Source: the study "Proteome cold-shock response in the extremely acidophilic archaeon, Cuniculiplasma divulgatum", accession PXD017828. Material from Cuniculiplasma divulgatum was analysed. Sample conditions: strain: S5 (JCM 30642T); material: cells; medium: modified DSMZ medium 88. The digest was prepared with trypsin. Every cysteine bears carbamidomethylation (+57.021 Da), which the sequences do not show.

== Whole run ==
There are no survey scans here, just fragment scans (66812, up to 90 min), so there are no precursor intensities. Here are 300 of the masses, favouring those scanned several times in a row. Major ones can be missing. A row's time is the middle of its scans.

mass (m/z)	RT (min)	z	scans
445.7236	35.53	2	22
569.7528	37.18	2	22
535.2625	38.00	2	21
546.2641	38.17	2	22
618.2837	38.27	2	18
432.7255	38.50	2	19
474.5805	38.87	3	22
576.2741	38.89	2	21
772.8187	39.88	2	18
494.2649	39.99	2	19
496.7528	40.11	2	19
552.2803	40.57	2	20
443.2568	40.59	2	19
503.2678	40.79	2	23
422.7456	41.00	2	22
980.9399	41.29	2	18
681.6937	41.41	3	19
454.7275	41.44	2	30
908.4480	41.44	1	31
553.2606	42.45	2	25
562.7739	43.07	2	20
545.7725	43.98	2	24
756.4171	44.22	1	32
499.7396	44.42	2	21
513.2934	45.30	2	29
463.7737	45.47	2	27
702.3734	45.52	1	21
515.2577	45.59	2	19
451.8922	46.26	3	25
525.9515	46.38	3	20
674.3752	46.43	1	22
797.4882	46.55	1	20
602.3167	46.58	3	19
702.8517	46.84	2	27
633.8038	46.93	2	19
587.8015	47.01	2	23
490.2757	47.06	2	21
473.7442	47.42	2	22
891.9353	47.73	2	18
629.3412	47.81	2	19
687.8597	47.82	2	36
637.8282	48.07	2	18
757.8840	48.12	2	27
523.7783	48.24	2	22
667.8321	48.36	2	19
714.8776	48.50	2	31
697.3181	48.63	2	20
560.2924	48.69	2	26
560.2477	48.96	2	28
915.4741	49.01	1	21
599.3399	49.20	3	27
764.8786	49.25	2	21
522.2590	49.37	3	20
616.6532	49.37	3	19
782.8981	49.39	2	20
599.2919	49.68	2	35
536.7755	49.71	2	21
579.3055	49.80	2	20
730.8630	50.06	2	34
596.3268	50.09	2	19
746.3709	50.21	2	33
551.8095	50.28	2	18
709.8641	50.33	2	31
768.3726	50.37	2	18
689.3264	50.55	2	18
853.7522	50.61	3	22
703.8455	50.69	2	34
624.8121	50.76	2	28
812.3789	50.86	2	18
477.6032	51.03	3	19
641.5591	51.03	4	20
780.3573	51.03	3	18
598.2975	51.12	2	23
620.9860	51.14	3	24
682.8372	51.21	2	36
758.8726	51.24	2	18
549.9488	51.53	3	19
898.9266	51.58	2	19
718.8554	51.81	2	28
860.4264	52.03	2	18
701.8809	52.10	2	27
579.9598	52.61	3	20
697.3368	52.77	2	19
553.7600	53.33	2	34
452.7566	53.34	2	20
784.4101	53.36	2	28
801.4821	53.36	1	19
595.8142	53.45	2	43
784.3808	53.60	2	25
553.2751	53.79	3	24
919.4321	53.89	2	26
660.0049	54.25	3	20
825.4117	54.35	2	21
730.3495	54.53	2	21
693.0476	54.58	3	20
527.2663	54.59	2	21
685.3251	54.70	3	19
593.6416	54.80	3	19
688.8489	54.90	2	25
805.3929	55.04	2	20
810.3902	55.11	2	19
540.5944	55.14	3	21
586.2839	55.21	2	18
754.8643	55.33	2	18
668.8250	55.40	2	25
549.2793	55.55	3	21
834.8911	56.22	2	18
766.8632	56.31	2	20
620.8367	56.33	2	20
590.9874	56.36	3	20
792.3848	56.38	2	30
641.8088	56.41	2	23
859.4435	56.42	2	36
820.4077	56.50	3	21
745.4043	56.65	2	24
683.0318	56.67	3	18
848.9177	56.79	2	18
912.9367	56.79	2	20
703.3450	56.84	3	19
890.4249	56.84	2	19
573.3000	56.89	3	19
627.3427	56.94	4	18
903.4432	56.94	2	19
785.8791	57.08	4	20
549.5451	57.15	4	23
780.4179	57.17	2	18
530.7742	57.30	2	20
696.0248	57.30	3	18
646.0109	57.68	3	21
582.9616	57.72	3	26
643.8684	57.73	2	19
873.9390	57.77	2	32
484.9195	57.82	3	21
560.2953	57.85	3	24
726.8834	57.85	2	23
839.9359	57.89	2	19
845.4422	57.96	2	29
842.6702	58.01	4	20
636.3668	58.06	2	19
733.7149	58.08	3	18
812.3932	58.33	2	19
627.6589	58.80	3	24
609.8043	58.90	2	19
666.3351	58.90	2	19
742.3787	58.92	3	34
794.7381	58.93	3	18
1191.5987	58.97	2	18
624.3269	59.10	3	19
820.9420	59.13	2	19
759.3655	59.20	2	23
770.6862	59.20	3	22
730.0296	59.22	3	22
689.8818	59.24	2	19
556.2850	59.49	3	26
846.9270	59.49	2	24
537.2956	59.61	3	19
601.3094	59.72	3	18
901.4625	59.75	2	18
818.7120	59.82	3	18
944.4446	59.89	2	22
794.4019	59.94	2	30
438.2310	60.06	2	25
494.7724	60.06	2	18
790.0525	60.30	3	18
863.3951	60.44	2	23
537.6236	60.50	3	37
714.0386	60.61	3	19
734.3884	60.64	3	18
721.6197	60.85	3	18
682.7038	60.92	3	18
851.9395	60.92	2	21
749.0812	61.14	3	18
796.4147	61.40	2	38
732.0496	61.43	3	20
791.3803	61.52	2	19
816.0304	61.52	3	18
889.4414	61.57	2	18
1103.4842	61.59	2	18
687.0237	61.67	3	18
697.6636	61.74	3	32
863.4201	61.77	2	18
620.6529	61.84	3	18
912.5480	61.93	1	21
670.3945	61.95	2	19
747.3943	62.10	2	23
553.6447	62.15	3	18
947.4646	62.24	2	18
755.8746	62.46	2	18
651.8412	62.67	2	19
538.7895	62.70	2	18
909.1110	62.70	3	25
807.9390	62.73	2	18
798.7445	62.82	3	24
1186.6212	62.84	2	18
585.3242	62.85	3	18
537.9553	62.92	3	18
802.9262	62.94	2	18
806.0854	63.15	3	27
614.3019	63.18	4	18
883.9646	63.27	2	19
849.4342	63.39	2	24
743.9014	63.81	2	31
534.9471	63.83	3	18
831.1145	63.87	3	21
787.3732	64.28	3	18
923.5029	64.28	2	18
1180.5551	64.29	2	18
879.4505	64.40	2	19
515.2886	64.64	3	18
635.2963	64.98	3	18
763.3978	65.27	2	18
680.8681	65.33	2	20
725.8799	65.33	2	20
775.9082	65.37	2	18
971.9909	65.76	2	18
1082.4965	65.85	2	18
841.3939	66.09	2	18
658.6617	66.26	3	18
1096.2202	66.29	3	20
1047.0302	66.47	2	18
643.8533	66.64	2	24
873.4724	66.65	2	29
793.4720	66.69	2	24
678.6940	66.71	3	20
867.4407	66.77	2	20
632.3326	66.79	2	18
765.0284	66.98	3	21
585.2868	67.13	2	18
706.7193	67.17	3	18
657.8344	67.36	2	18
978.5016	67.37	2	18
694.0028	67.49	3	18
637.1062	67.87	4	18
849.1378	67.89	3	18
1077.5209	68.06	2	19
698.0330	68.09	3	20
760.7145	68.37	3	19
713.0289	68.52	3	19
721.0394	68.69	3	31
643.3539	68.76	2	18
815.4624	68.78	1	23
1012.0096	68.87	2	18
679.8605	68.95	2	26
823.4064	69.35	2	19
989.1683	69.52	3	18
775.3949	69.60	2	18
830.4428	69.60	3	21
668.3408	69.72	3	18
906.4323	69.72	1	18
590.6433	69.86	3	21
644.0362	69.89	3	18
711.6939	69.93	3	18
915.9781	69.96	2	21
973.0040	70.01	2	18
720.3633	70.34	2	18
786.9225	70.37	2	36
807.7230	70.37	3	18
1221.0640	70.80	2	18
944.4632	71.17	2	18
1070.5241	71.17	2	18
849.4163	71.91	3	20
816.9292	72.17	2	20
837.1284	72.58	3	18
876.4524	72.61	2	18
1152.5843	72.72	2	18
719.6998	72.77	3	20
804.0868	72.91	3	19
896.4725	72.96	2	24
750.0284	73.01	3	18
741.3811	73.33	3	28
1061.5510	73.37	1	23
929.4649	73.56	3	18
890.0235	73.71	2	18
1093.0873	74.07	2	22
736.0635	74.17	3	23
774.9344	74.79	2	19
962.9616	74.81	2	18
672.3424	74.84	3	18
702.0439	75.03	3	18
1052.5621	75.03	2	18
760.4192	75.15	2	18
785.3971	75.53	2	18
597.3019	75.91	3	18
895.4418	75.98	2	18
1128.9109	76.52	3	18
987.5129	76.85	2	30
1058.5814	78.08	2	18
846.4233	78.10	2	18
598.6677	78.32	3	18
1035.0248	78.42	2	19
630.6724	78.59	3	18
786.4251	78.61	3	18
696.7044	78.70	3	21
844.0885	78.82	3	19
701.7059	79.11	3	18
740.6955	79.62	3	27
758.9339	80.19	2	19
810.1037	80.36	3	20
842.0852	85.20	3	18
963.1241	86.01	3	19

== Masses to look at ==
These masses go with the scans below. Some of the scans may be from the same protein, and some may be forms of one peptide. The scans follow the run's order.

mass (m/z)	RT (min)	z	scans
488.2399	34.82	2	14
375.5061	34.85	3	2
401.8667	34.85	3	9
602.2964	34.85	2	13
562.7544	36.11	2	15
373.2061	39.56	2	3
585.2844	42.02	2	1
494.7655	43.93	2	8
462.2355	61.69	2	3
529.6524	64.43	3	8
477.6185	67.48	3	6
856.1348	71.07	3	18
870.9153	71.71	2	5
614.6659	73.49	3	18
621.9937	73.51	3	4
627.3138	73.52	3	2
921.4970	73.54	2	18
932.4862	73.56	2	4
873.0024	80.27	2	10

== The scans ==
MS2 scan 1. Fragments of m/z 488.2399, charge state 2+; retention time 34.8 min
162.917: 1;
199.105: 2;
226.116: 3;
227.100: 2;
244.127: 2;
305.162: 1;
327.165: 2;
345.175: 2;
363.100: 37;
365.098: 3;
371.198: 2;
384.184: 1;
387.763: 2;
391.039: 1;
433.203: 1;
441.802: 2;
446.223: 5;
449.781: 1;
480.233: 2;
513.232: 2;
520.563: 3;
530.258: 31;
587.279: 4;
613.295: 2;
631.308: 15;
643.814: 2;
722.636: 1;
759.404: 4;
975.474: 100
Suggested sequence: TDKTPEER
Confidence: 0.99
Protein: FeS assembly ATPase SufC (CPM_0640, A0A1N5TSS3)
Fragment ions: 433.203 y3, 530.258 y4, 631.308 y5, 759.404 y6, 345.175 b3, 446.223 b4, 513.232 y4-NH3, 613.295 y5-H2O, 371.198 y6-H2O++, 327.165 b3-H2O, 975.474 precursor

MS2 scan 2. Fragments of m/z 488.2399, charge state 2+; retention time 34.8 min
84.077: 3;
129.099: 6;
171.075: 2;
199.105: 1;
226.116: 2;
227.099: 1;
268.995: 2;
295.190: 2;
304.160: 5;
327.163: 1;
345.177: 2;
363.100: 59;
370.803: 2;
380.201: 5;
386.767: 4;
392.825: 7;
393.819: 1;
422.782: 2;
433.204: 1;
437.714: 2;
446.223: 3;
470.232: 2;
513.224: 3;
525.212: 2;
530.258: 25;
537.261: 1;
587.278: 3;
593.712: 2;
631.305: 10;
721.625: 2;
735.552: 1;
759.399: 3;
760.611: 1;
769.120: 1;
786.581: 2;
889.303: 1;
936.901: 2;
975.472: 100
The same precursor as scan 1 and at about the same time. The peaks in common include that scan's b3, b4, y3, y4, y5 and y6.
Suggested sequence: TDKTPEER
Confidence: 0.99
Protein: FeS assembly ATPase SufC (CPM_0640, A0A1N5TSS3)
Fragment ions: 304.160 y2, 433.204 y3, 530.258 y4, 631.305 y5, 759.399 y6, 380.201 y6++, 437.714 y7++, 345.177 b3, 446.223 b4, 513.224 y4-NH3, 327.163 b3-H2O, 975.472 precursor

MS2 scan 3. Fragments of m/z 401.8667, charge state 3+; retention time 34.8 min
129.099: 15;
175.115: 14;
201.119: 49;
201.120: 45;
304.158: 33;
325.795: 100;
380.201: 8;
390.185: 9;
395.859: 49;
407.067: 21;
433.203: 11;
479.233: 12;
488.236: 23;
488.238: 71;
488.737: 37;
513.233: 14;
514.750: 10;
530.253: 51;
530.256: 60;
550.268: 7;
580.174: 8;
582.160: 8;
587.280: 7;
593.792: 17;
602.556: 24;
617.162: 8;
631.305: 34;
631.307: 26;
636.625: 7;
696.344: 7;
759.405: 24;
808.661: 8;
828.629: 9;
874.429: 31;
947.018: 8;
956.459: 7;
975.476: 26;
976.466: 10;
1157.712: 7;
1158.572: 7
Against scan 1, this peptide measures about 228.11 Da heavier. Recurring here: that scan's y3, y4, y5 and y6.
Suggested sequence: DLTDKTPEER
Confidence: 0.99
Protein: FeS assembly ATPase SufC (CPM_0640, A0A1N5TSS3)
Fragment ions: 304.158 y2, 433.203 y3, 530.256 y4, 631.305 y5, 759.405 y6, 380.201 y6++, 874.429 y7, 975.476 y8, 488.238 y8++, 513.233 y4-NH3, 479.233 y8-H2O++, 201.120 a2, 395.859 precursor-H2O+++, 488.737 y8++ isotope

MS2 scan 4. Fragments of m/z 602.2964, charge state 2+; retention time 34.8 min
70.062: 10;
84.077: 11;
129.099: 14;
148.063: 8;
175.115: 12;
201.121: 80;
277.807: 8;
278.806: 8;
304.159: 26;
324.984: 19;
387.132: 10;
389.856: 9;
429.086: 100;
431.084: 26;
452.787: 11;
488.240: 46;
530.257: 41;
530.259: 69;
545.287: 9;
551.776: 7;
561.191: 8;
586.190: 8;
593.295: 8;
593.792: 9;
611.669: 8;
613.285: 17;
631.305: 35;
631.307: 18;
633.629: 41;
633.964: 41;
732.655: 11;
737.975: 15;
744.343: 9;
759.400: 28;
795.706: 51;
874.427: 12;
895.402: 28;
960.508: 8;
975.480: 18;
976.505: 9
Same neutral mass as scan 3, in a different charge state and at about the same time. Recurring here: scan 3's y2, y4, y5, y6, y7, y8 and y8++.
Suggested sequence: DLTDKTPEER
Confidence: 0.99
Protein: FeS assembly ATPase SufC (CPM_0640, A0A1N5TSS3)
Fragment ions: 304.159 y2, 530.257 y4, 631.305 y5, 759.400 y6, 874.427 y7, 975.480 y8, 488.240 y8++, 201.121 a2, 593.295 precursor-H2O++, 593.792 precursor-H2O++ isotope

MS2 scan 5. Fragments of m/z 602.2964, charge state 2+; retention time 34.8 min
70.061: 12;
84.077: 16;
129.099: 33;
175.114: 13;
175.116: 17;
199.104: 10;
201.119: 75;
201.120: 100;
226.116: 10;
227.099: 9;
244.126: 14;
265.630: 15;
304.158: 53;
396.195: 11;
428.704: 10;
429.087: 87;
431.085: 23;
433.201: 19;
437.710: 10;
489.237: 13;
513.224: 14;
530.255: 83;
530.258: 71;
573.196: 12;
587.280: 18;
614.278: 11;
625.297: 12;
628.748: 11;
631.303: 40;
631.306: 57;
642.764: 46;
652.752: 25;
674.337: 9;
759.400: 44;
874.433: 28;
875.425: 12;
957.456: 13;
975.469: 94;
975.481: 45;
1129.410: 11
Same precursor as scan 4 and at about the same time. Shared peaks include scan 4's y2, y4, y5, y6, y7 and y8.
Suggested sequence: DLTDKTPEER
Confidence: 0.99
Protein: FeS assembly ATPase SufC (CPM_0640, A0A1N5TSS3)
Fragment ions: 175.116 y1, 304.158 y2, 433.201 y3, 530.258 y4, 631.306 y5, 759.400 y6, 874.433 y7, 437.710 y7++, 975.469 y8, 674.337 b6, 513.224 y4-NH3, 614.278 y5-NH3, 428.704 y7-H2O++, 957.456 y8-H2O, 201.120 a2

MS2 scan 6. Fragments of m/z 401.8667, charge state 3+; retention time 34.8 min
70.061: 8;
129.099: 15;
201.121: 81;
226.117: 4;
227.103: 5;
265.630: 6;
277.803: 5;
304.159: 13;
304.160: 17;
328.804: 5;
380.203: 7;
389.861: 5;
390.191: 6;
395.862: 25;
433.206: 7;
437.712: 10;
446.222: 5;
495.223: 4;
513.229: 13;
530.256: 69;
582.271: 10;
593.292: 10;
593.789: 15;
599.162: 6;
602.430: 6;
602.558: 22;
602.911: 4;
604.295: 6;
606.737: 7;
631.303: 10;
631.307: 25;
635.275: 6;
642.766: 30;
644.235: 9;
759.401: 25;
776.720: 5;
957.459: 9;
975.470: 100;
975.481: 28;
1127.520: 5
Same precursor as scan 3 and at about the same time. Shared peaks include that scan's y2, y3, y4, y5, y6, y6++ and y8.
Suggested sequence: DLTDKTPEER
Confidence: 0.99
Protein: FeS assembly ATPase SufC (CPM_0640, A0A1N5TSS3)
Fragment ions: 304.160 y2, 433.206 y3, 530.256 y4, 265.630 y4++, 631.303 y5, 759.401 y6, 380.203 y6++, 437.712 y7++, 975.470 y8, 513.229 y4-NH3, 957.459 y8-H2O, 201.121 a2, 395.862 precursor-H2O+++, 227.103 int PE, 446.222 int TDKT

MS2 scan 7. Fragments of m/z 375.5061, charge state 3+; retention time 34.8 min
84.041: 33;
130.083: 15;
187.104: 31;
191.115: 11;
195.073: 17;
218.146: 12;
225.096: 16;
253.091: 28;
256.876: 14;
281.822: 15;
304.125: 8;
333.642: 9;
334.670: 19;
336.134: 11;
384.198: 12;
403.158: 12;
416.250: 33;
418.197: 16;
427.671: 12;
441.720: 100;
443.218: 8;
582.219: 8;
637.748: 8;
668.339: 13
Suggested sequence: SVNDGFSGGER
Confidence: 0.60
Other contenders: anything else - 0.40
Protein: FeS assembly ATPase SufC (CPM_0640, A0A1N5TSS3), if the peptide is right
Fragment ions: 418.197 y4, 187.104 b2

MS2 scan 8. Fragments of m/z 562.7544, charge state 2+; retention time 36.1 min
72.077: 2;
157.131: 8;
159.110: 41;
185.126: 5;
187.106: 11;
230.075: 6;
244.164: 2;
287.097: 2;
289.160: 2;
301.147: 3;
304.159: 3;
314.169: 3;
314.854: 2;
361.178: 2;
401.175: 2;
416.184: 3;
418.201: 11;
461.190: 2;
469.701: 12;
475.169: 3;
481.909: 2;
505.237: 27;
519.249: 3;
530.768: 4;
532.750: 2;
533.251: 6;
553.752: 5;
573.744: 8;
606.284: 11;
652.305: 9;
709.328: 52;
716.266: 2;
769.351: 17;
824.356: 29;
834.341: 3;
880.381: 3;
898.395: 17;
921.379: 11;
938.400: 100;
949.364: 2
Suggested sequence: SVNDGFSGGER
Confidence: 0.99
Protein: FeS assembly ATPase SufC (CPM_0640, A0A1N5TSS3)
Fragment ions: 304.159 y2, 361.178 y3, 418.201 y4, 505.237 y5, 652.305 y6, 709.328 y7, 824.356 y8, 938.400 y9, 469.701 y9++, 187.106 b2, 301.147 b3, 416.184 b4, 401.175 y4-NH3, 921.379 y9-NH3, 461.190 y9-NH3++, 159.110 a2, 553.752 precursor-H2O++, 230.075 int ND, 287.097 int NDG

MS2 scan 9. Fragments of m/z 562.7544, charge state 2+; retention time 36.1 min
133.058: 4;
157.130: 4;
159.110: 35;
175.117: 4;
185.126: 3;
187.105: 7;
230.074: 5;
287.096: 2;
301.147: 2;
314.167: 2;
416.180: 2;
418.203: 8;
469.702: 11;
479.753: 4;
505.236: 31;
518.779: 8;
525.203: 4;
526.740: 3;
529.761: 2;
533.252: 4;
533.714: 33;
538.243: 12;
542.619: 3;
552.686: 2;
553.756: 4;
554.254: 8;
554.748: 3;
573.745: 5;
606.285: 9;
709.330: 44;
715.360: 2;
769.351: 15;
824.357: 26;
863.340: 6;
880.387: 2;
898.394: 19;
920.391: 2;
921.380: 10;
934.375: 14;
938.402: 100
The same precursor as scan 8 and at about the same time. Recurring here: that scan's b3, b4, y4, y5, y7, y8, y9 and y9++.
Suggested sequence: SVNDGFSGGER
Confidence: 0.99
Protein: FeS assembly ATPase SufC (CPM_0640, A0A1N5TSS3)
Fragment ions: 175.117 y1, 418.203 y4, 505.236 y5, 709.330 y7, 824.357 y8, 938.402 y9, 469.702 y9++, 187.105 b2, 301.147 b3, 416.180 b4, 920.391 y9-H2O, 921.380 y9-NH3, 159.110 a2, 553.756 precursor-H2O++

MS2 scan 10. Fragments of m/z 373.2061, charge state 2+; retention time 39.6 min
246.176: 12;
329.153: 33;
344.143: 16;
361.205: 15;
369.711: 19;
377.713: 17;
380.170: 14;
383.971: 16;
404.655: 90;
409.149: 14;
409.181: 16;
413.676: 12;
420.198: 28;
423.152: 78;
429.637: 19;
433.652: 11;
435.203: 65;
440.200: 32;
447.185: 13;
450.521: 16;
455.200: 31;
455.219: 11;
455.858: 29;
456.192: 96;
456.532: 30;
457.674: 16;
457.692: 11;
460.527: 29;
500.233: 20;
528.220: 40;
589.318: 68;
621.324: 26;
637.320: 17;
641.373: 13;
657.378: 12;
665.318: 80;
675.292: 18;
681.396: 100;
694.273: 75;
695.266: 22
Suggested sequence: GVDIDVK
Confidence: 0.90
Protein: FeS assembly ATPase SufC (CPM_0640, A0A1N5TSS3)
Fragment ions: 246.176 y2, 361.205 y3, 589.318 y5, 500.233 b5

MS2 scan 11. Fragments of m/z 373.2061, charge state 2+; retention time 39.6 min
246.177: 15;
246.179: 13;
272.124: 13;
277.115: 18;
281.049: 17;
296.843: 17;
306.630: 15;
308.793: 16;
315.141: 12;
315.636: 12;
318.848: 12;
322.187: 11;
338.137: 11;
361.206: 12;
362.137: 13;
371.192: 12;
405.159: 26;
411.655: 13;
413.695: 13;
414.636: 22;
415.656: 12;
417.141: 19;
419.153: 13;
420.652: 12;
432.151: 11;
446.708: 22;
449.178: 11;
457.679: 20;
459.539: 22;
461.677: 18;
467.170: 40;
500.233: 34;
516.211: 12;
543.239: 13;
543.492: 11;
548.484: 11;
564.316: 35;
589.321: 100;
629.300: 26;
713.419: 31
The same precursor as scan 10 and at about the same time. Recurring here: scan 10's b5, y2, y3 and y5.
Suggested sequence: GVDIDVK
Confidence: 0.95
Protein: FeS assembly ATPase SufC (CPM_0640, A0A1N5TSS3)
Fragment ions: 246.179 y2, 361.206 y3, 589.321 y5, 272.124 b3, 500.233 b5

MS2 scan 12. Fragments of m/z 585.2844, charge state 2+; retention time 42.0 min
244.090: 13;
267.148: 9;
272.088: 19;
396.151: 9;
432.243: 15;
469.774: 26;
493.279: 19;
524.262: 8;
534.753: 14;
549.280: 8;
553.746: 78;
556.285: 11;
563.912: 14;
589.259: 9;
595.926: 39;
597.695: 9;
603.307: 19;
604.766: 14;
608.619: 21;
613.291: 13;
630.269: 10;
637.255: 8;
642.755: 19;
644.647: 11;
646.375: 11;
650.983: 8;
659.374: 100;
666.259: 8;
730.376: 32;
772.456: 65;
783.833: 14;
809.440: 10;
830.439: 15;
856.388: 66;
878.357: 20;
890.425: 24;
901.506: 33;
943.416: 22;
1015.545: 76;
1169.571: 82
Suggested sequence: TGSDYSAVIEK
Confidence: 0.60
Other contenders: anything else - 0.40
Protein: GNAT family N-acetyltransferase (CPM_1664, A0A1N5W7V6), if the peptide is right
Fragment ions: 646.375 y6, 809.440 y7, 1169.571 precursor

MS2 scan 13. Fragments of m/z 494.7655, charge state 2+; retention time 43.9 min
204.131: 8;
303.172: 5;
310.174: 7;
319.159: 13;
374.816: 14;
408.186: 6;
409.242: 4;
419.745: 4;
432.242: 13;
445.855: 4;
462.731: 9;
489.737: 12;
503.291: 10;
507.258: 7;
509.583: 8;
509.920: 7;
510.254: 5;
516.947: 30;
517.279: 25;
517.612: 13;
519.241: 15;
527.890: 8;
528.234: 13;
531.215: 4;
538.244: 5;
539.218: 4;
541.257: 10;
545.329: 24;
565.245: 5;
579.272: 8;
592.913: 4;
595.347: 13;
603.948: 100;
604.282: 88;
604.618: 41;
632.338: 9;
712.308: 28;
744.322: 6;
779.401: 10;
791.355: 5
Suggested sequence: EGGSIILDGK
Confidence: 0.80
Other contenders: anything else - 0.20
Protein: FeS assembly ATPase SufC (CPM_0640, A0A1N5TSS3), if the peptide is right
Fragment ions: 204.131 y2, 319.159 y3, 432.242 y4, 545.329 y5

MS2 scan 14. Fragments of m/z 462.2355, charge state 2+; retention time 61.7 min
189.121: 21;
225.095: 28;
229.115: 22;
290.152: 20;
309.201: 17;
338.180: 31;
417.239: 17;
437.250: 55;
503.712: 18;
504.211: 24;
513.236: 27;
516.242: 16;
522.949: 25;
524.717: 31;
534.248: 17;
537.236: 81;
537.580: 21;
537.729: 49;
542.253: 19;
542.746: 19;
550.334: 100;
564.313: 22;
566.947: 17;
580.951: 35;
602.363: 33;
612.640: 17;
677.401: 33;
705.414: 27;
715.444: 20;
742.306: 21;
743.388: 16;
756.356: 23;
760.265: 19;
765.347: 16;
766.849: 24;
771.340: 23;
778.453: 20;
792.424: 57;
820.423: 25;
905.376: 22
Suggested sequence: MDLFEIR
Confidence: 0.90
Protein: GNAT family N-acetyltransferase (CPM_1664, A0A1N5W7V6)
Fragment ions: 417.239 y3, 564.313 y4, 677.401 y5, 792.424 y6

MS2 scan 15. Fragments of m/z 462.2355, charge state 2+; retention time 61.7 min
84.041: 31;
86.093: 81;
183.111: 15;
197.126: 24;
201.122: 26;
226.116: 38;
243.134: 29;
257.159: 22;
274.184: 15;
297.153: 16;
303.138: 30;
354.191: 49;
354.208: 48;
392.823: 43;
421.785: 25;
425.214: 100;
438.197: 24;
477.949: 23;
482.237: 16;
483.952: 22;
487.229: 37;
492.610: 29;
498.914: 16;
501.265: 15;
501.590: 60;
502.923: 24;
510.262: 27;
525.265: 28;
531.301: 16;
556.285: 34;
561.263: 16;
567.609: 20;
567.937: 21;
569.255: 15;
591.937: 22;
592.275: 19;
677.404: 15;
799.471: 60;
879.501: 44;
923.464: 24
Suggested sequence: MDLFEIR
Confidence: 0.60
Other contenders: anything else - 0.40
Protein: GNAT family N-acetyltransferase (CPM_1664, A0A1N5W7V6), if the peptide is right
Fragment ions: 677.404 y5, 923.464 precursor

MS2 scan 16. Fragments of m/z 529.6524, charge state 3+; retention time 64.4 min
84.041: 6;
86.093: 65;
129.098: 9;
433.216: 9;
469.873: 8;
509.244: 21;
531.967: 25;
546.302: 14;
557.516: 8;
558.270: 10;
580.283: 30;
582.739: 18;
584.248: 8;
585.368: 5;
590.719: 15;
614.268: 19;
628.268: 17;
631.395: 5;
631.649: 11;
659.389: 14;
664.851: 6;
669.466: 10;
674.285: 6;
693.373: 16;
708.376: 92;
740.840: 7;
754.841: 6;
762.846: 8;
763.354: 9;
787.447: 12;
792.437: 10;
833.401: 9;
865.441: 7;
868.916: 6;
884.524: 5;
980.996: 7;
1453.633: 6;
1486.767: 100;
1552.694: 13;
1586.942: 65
Suggested sequence: RFEILQMAILKPK
Confidence: 0.90
Protein: FeS assembly ATPase SufC (CPM_0640, A0A1N5TSS3)
Fragment ions: 669.466 y6, 433.216 b3, 546.302 b4, 659.389 b5, 787.447 b6, 631.395 a5, 1586.942 precursor

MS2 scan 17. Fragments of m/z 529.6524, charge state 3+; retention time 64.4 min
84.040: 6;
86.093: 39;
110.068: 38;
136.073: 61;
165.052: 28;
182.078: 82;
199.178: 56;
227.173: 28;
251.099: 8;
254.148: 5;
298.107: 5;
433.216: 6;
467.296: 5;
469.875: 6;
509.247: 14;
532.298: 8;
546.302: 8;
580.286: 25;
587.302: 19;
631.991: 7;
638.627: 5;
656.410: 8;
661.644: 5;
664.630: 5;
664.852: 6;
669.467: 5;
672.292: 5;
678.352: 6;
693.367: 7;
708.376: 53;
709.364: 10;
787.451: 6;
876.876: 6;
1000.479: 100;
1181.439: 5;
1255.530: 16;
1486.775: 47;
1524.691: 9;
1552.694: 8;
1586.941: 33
The same precursor as scan 16 and at about the same time. The peaks in common include scan 16's b3, b4, b6 and y6.
Suggested sequence: RFEILQMAILKPK
Confidence: 0.90
Protein: FeS assembly ATPase SufC (CPM_0640, A0A1N5TSS3)
Fragment ions: 669.467 y6, 433.216 b3, 546.302 b4, 787.451 b6, 1586.941 precursor

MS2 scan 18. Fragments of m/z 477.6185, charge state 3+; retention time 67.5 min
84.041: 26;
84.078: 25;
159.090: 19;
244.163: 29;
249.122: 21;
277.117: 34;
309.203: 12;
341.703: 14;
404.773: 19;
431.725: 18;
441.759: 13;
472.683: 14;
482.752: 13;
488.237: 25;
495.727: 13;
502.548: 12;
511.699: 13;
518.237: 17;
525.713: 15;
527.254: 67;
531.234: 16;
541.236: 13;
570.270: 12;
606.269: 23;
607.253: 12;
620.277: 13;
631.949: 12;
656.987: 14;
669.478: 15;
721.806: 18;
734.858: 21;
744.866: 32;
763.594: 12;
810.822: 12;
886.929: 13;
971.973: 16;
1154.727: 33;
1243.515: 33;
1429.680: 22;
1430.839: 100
Suggested sequence: FEILQMAILKPK
Confidence: 0.90
Protein: FeS assembly ATPase SufC (CPM_0640, A0A1N5TSS3)
Fragment ions: 244.163 y2, 669.478 y6, 1154.727 y10, 277.117 b2, 249.122 a2, 1430.839 precursor

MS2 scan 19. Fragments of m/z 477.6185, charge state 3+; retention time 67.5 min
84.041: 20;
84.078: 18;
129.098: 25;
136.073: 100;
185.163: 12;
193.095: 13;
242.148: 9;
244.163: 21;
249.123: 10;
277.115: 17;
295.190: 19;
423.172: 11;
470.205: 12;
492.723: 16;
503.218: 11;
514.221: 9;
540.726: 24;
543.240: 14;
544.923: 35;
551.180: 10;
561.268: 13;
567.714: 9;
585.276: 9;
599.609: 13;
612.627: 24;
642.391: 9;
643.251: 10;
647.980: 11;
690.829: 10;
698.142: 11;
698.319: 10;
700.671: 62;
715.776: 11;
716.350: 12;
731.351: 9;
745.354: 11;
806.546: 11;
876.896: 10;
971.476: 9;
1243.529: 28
Suggested sequence: FEILQMAILKPK
Confidence: 0.90
Protein: FeS assembly ATPase SufC (CPM_0640, A0A1N5TSS3)
Fragment ions: 244.163 y2, 642.391 y11++, 277.115 b2, 745.354 b6-NH3, 249.123 a2

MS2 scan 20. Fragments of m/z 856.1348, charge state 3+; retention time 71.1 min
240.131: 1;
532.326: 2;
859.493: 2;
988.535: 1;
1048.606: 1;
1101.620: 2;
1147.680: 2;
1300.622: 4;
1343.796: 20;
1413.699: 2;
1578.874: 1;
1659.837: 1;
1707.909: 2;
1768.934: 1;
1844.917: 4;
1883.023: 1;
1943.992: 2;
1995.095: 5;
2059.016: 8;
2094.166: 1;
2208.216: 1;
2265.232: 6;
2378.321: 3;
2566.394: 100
Suggested sequence: STLGNVLIGHPNYVIEGGSIILDGK
Confidence: 0.90
Protein: FeS assembly ATPase SufC (CPM_0640, A0A1N5TSS3)
Fragment ions: 859.493 y9, 988.535 y10, 1101.620 y11, 1768.934 y17, 1995.095 y19, 2094.166 y20, 2208.216 y21, 2265.232 y22, 2378.321 y23, 1578.874 b15, 1707.909 b16, 2566.394 precursor

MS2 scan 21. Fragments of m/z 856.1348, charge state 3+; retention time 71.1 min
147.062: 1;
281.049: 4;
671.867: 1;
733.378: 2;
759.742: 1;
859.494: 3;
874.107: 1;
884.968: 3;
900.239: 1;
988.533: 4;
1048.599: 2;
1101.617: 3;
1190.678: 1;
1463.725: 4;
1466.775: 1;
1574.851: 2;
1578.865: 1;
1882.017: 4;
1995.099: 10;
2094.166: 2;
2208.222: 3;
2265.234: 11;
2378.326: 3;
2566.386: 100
Same precursor as scan 20 and at about the same time. Shared peaks include that scan's y9, y10, y11, y19, y20, y21, y22 and y23.
Suggested sequence: STLGNVLIGHPNYVIEGGSIILDGK
Confidence: 0.90
Protein: FeS assembly ATPase SufC (CPM_0640, A0A1N5TSS3)
Fragment ions: 859.494 y9, 988.533 y10, 1101.617 y11, 1574.851 y15, 884.968 y17++, 1882.017 y18, 1995.099 y19, 2094.166 y20, 2208.222 y21, 2265.234 y22, 2378.326 y23, 1578.865 b15, 2566.386 precursor

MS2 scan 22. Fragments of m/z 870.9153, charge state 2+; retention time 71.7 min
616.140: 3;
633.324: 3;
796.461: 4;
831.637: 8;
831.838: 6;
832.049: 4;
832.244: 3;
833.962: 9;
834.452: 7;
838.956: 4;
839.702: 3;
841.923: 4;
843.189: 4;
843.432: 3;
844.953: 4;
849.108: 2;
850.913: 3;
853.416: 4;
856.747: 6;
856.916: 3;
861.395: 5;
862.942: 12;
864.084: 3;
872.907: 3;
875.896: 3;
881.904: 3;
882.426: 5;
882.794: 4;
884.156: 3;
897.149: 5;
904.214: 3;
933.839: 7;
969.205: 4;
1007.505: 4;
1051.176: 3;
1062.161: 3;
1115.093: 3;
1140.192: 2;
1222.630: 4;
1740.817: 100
Suggested sequence: VNEEDFNFIEELSR
Confidence: 0.60
Other contenders: anything else - 0.40
Protein: GNAT family N-acetyltransferase (CPM_1664, A0A1N5W7V6), if the peptide is right
Fragment ions: 633.324 y5, 1007.505 y8, 1740.817 precursor

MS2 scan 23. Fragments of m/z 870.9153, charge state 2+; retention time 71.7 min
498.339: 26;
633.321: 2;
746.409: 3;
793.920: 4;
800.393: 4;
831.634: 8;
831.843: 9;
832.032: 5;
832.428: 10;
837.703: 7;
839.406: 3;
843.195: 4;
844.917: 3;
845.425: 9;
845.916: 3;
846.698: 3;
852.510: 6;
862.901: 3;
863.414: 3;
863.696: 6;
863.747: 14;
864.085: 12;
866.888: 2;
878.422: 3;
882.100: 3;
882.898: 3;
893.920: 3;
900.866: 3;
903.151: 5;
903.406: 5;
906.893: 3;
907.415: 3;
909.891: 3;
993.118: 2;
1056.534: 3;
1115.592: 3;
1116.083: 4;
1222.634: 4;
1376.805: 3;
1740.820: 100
Suggested sequence: VNEEDFNFIEELSR
Confidence: 0.60
Other contenders: anything else - 0.40
Protein: GNAT family N-acetyltransferase (CPM_1664, A0A1N5W7V6), if the peptide is right
Fragment ions: 633.321 y5, 746.409 y6

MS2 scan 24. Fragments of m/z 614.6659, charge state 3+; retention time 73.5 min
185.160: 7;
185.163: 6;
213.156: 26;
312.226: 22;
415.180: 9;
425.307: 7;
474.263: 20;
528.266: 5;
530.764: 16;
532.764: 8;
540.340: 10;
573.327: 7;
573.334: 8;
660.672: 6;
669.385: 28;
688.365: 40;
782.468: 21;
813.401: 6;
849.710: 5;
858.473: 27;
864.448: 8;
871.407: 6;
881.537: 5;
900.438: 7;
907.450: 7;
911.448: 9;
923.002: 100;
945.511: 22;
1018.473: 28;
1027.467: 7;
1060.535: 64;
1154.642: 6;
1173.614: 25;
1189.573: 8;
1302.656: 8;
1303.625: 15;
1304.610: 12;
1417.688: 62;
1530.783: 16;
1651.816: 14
Suggested sequence: IVVLDEIDSGLDVDALR
Confidence: 0.99
Protein: FeS assembly ATPase SufC (CPM_0640, A0A1N5TSS3)
Fragment ions: 474.263 y4, 573.334 y5, 688.365 y6, 858.473 y8, 945.511 y9, 1060.535 y10, 530.764 y10++, 1173.614 y11, 1302.656 y12, 1417.688 y13, 1530.783 y14, 213.156 b2, 312.226 b3, 425.307 b4, 540.340 b5, 669.385 b6, 782.468 b7, 1154.642 b11, 185.163 a2

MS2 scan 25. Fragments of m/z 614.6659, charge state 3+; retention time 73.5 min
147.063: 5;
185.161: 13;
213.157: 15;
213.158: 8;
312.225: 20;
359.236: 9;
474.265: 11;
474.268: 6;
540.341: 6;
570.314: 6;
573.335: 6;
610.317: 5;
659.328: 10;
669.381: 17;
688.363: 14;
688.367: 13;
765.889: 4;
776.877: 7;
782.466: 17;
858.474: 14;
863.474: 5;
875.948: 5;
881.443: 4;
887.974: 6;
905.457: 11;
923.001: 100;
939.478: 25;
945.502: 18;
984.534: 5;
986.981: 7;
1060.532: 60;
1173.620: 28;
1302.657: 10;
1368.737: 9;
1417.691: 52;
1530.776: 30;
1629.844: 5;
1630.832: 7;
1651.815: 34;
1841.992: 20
The same precursor as scan 24 and at about the same time. Shared peaks include that scan's y6, y8, y9, y10, y11, y12, y13 and y14.
Suggested sequence: IVVLDEIDSGLDVDALR
Confidence: 0.99
Protein: FeS assembly ATPase SufC (CPM_0640, A0A1N5TSS3)
Fragment ions: 359.236 y3, 474.268 y4, 573.335 y5, 688.363 y6, 858.474 y8, 945.502 y9, 1060.532 y10, 1173.620 y11, 1302.657 y12, 1417.691 y13, 1530.776 y14, 765.889 y14++, 1629.844 y15, 213.158 b2, 312.225 b3, 540.341 b5, 669.381 b6, 782.466 b7, 984.534 b9, 1368.737 b13, 185.161 a2, 1841.992 precursor

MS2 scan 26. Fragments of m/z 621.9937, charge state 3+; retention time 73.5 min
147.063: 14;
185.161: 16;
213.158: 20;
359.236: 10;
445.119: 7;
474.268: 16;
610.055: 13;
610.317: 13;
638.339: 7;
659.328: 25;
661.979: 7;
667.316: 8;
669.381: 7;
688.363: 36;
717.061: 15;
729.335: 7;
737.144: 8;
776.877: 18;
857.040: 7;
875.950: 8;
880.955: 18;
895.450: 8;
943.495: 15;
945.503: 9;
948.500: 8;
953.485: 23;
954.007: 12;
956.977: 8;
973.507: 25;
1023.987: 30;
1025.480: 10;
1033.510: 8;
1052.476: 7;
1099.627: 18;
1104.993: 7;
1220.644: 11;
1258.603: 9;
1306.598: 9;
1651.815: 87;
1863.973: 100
Relative to scan 24, this peptide measures about 21.98 Da heavier. Shared peaks include that scan's b2, b6, y4, y6 and y9.
Suggested sequence: IVVLDEIDSGLDVDALR and a sodium ion in place of a proton (+21.982 Da), position not fixed by the fragments
Confidence: 0.90
Protein: FeS assembly ATPase SufC (CPM_0640, A0A1N5TSS3)
Fragment ions: 359.236 y3, 474.268 y4, 688.363 y6, 945.503 y9, 776.877 y14++, 1651.815 y15, 875.950 y16++, 213.158 b2, 669.381 b6, 1863.973 precursor

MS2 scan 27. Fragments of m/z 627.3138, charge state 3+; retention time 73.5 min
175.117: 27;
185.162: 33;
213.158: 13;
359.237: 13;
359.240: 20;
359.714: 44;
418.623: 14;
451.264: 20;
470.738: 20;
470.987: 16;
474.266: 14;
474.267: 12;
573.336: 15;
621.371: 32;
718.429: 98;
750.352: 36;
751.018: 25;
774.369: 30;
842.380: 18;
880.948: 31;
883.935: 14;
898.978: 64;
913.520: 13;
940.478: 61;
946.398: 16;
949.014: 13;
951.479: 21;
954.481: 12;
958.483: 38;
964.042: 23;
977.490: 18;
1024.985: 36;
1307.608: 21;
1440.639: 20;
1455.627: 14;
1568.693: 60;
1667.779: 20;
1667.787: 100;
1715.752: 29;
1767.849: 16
Relative to scan 24, this peptide measures about 37.94 Da heavier. Shared peaks include scan 24's b2, y4 and y5. Shifted by that mass: that scan's y13 to 1455.627, y14 to 1568.693.
Suggested sequence: IVVLDEIDSGLDVDALR and a calcium ion in place of two protons (+37.947 Da), position not fixed by the fragments
Confidence: 0.90
Protein: FeS assembly ATPase SufC (CPM_0640, A0A1N5TSS3)
Fragment ions: 175.117 y1, 359.240 y3, 474.267 y4, 573.336 y5, 1455.627 y13, 1568.693 y14, 1667.779 y15, 883.935 y16++, 213.158 b2, 1307.608 b12, 185.162 a2

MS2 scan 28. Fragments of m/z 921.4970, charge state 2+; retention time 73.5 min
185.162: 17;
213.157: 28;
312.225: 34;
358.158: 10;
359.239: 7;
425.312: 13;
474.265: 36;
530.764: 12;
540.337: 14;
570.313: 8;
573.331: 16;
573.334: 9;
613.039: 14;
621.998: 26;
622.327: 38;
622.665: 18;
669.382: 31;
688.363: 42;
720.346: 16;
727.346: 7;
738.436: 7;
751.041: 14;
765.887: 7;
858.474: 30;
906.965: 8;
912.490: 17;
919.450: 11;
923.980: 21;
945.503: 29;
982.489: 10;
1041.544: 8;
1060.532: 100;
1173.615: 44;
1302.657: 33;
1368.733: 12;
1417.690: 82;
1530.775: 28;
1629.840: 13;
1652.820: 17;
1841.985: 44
The same neutral mass as scan 24, at another charge and at about the same time. The peaks in common include that scan's y8, y9, y10, y10++, y11, y12, y13 and y14.
Suggested sequence: IVVLDEIDSGLDVDALR
Confidence: 0.99
Protein: FeS assembly ATPase SufC (CPM_0640, A0A1N5TSS3)
Fragment ions: 359.239 y3, 474.265 y4, 573.334 y5, 688.363 y6, 858.474 y8, 945.503 y9, 1060.532 y10, 530.764 y10++, 1173.615 y11, 1302.657 y12, 1417.690 y13, 1530.775 y14, 765.887 y14++, 1629.840 y15, 213.157 b2, 312.225 b3, 425.312 b4, 540.337 b5, 669.382 b6, 1041.544 b10, 1368.733 b13, 185.162 a2, 912.490 precursor-H2O++, 1841.985 precursor

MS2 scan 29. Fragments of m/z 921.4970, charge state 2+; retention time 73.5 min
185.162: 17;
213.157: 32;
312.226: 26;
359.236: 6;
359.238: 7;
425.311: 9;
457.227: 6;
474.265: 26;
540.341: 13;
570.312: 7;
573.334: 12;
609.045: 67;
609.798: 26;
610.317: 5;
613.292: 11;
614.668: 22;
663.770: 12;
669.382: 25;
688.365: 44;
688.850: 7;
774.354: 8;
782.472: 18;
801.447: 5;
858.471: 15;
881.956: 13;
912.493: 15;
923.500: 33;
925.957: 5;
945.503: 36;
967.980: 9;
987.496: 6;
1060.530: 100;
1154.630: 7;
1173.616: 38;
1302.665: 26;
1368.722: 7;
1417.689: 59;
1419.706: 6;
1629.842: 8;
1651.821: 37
Same precursor as scan 28 and at about the same time. The peaks in common include that scan's y6, y8, y9, y10, y11, y12, y13 and y15.
Suggested sequence: IVVLDEIDSGLDVDALR
Confidence: 0.99
Protein: FeS assembly ATPase SufC (CPM_0640, A0A1N5TSS3)
Fragment ions: 359.238 y3, 474.265 y4, 573.334 y5, 688.365 y6, 801.447 y7, 858.471 y8, 945.503 y9, 1060.530 y10, 1173.616 y11, 1302.665 y12, 1417.689 y13, 1629.842 y15, 213.157 b2, 312.226 b3, 425.311 b4, 540.341 b5, 669.382 b6, 782.472 b7, 1154.630 b11, 1368.722 b13, 185.162 a2, 912.493 precursor-H2O++, 457.227 int VLDE

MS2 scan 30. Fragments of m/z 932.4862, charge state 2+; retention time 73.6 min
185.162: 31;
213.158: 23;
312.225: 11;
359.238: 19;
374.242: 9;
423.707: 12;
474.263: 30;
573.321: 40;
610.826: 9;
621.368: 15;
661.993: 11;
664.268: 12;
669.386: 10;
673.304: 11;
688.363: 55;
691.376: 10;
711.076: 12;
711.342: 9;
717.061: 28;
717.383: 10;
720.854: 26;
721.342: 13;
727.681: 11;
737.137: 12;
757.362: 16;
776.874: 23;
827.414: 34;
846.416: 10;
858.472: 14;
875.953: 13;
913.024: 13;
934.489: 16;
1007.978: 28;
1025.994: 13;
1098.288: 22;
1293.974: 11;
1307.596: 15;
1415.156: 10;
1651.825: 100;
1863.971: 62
Same neutral mass as scan 26, in a different charge state and at about the same time. Shared peaks include scan 26's b2, b6, y3, y4, y6, y14++, y15 and y16++.
Suggested sequence: IVVLDEIDSGLDVDALR with a sodium ion in place of a proton (+21.982 Da); the site is not settled
Confidence: 0.90
Protein: FeS assembly ATPase SufC (CPM_0640, A0A1N5TSS3)
Fragment ions: 359.238 y3, 474.263 y4, 688.363 y6, 858.472 y8, 776.874 y14++, 1651.825 y15, 875.953 y16++, 213.158 b2, 312.225 b3, 669.386 b6, 1307.596 y12-NH3, 711.342 y13-H2O++, 185.162 a2, 1863.971 precursor

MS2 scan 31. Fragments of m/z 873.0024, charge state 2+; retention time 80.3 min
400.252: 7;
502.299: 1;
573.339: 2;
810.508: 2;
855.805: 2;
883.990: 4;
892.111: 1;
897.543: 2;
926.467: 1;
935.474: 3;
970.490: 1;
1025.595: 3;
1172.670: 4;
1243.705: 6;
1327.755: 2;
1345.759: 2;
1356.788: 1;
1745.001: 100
Suggested sequence: AGLFLAFQSPISIPGVK
Confidence: 0.90
Protein: FeS assembly ATPase SufC (CPM_0640, A0A1N5TSS3)
Fragment ions: 400.252 y4, 810.508 y8, 897.543 y9, 1025.595 y10, 1172.670 y11, 1243.705 y12, 1356.788 y13, 502.299 b5, 573.339 b6, 1345.759 b13, 1327.755 b13-H2O, 1745.001 precursor

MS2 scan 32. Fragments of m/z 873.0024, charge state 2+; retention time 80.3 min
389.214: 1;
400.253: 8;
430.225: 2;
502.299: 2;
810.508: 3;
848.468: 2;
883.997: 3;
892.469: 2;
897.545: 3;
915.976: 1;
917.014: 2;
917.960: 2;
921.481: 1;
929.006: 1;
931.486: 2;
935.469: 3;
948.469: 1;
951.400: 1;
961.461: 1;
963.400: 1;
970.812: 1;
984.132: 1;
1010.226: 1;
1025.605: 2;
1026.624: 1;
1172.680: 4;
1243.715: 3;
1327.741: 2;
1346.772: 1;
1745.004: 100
The same precursor as scan 31 and at about the same time. Shared peaks include scan 31's b5, y4, y8, y9, y10, y11 and y12.
Suggested sequence: AGLFLAFQSPISIPGVK
Confidence: 0.90
Protein: FeS assembly ATPase SufC (CPM_0640, A0A1N5TSS3)
Fragment ions: 400.253 y4, 810.508 y8, 897.545 y9, 1025.605 y10, 1172.680 y11, 1243.715 y12, 389.214 b4, 502.299 b5, 848.468 b8, 1327.741 b13-H2O, 1745.004 precursor

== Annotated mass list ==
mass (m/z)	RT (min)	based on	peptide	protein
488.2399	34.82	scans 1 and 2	TDKTPEER	FeS assembly ATPase SufC (A0A1N5TSS3)
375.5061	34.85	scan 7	SVNDGFSGGER (uncertain)	FeS assembly ATPase SufC (A0A1N5TSS3), if the peptide is right
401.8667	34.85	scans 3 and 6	DLTDKTPEER	FeS assembly ATPase SufC (A0A1N5TSS3)
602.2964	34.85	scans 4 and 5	DLTDKTPEER	FeS assembly ATPase SufC (A0A1N5TSS3)
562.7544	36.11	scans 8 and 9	SVNDGFSGGER	FeS assembly ATPase SufC (A0A1N5TSS3)
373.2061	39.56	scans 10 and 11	GVDIDVK	FeS assembly ATPase SufC (A0A1N5TSS3)
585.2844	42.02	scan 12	TGSDYSAVIEK (uncertain)	GNAT family N-acetyltransferase (A0A1N5W7V6), if the peptide is right
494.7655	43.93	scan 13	EGGSIILDGK (uncertain)	FeS assembly ATPase SufC (A0A1N5TSS3), if the peptide is right
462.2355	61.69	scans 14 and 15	MDLFEIR	GNAT family N-acetyltransferase (A0A1N5W7V6)
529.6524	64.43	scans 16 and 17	RFEILQMAILKPK	FeS assembly ATPase SufC (A0A1N5TSS3)
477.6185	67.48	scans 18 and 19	FEILQMAILKPK	FeS assembly ATPase SufC (A0A1N5TSS3)
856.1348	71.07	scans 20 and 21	STLGNVLIGHPNYVIEGGSIILDGK	FeS assembly ATPase SufC (A0A1N5TSS3)
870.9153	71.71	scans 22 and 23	VNEEDFNFIEELSR (uncertain)	GNAT family N-acetyltransferase (A0A1N5W7V6), if the peptide is right
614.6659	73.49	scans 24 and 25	IVVLDEIDSGLDVDALR	FeS assembly ATPase SufC (A0A1N5TSS3)
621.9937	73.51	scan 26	IVVLDEIDSGLDVDALR plus a sodium ion in place of a proton (+21.982 Da), site not determined	FeS assembly ATPase SufC (A0A1N5TSS3)
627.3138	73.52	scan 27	IVVLDEIDSGLDVDALR, carrying a calcium ion in place of two protons (+37.947 Da) at an undetermined site	FeS assembly ATPase SufC (A0A1N5TSS3)
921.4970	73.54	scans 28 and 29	IVVLDEIDSGLDVDALR	FeS assembly ATPase SufC (A0A1N5TSS3)
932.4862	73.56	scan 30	IVVLDEIDSGLDVDALR and a sodium ion in place of a proton (+21.982 Da), position not fixed by the fragments	FeS assembly ATPase SufC (A0A1N5TSS3)
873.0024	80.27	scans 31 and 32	AGLFLAFQSPISIPGVK	FeS assembly ATPase SufC (A0A1N5TSS3)

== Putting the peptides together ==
- Scans 1, 2, 3, 4, 5, 6, 8, 9, 10, 11, 16, 17, 18, 19, 20, 21, 24, 25, 26, 27, 28, 29, 30, 31 and 32: 9 peptides of FeS assembly ATPase SufC (CPM_0640, A0A1N5TSS3). These scans cover residues 21-27, 43-77, 80-96, 140-150 and 152-181 of its 245 residues. Scans 7 and 13 may belong here too.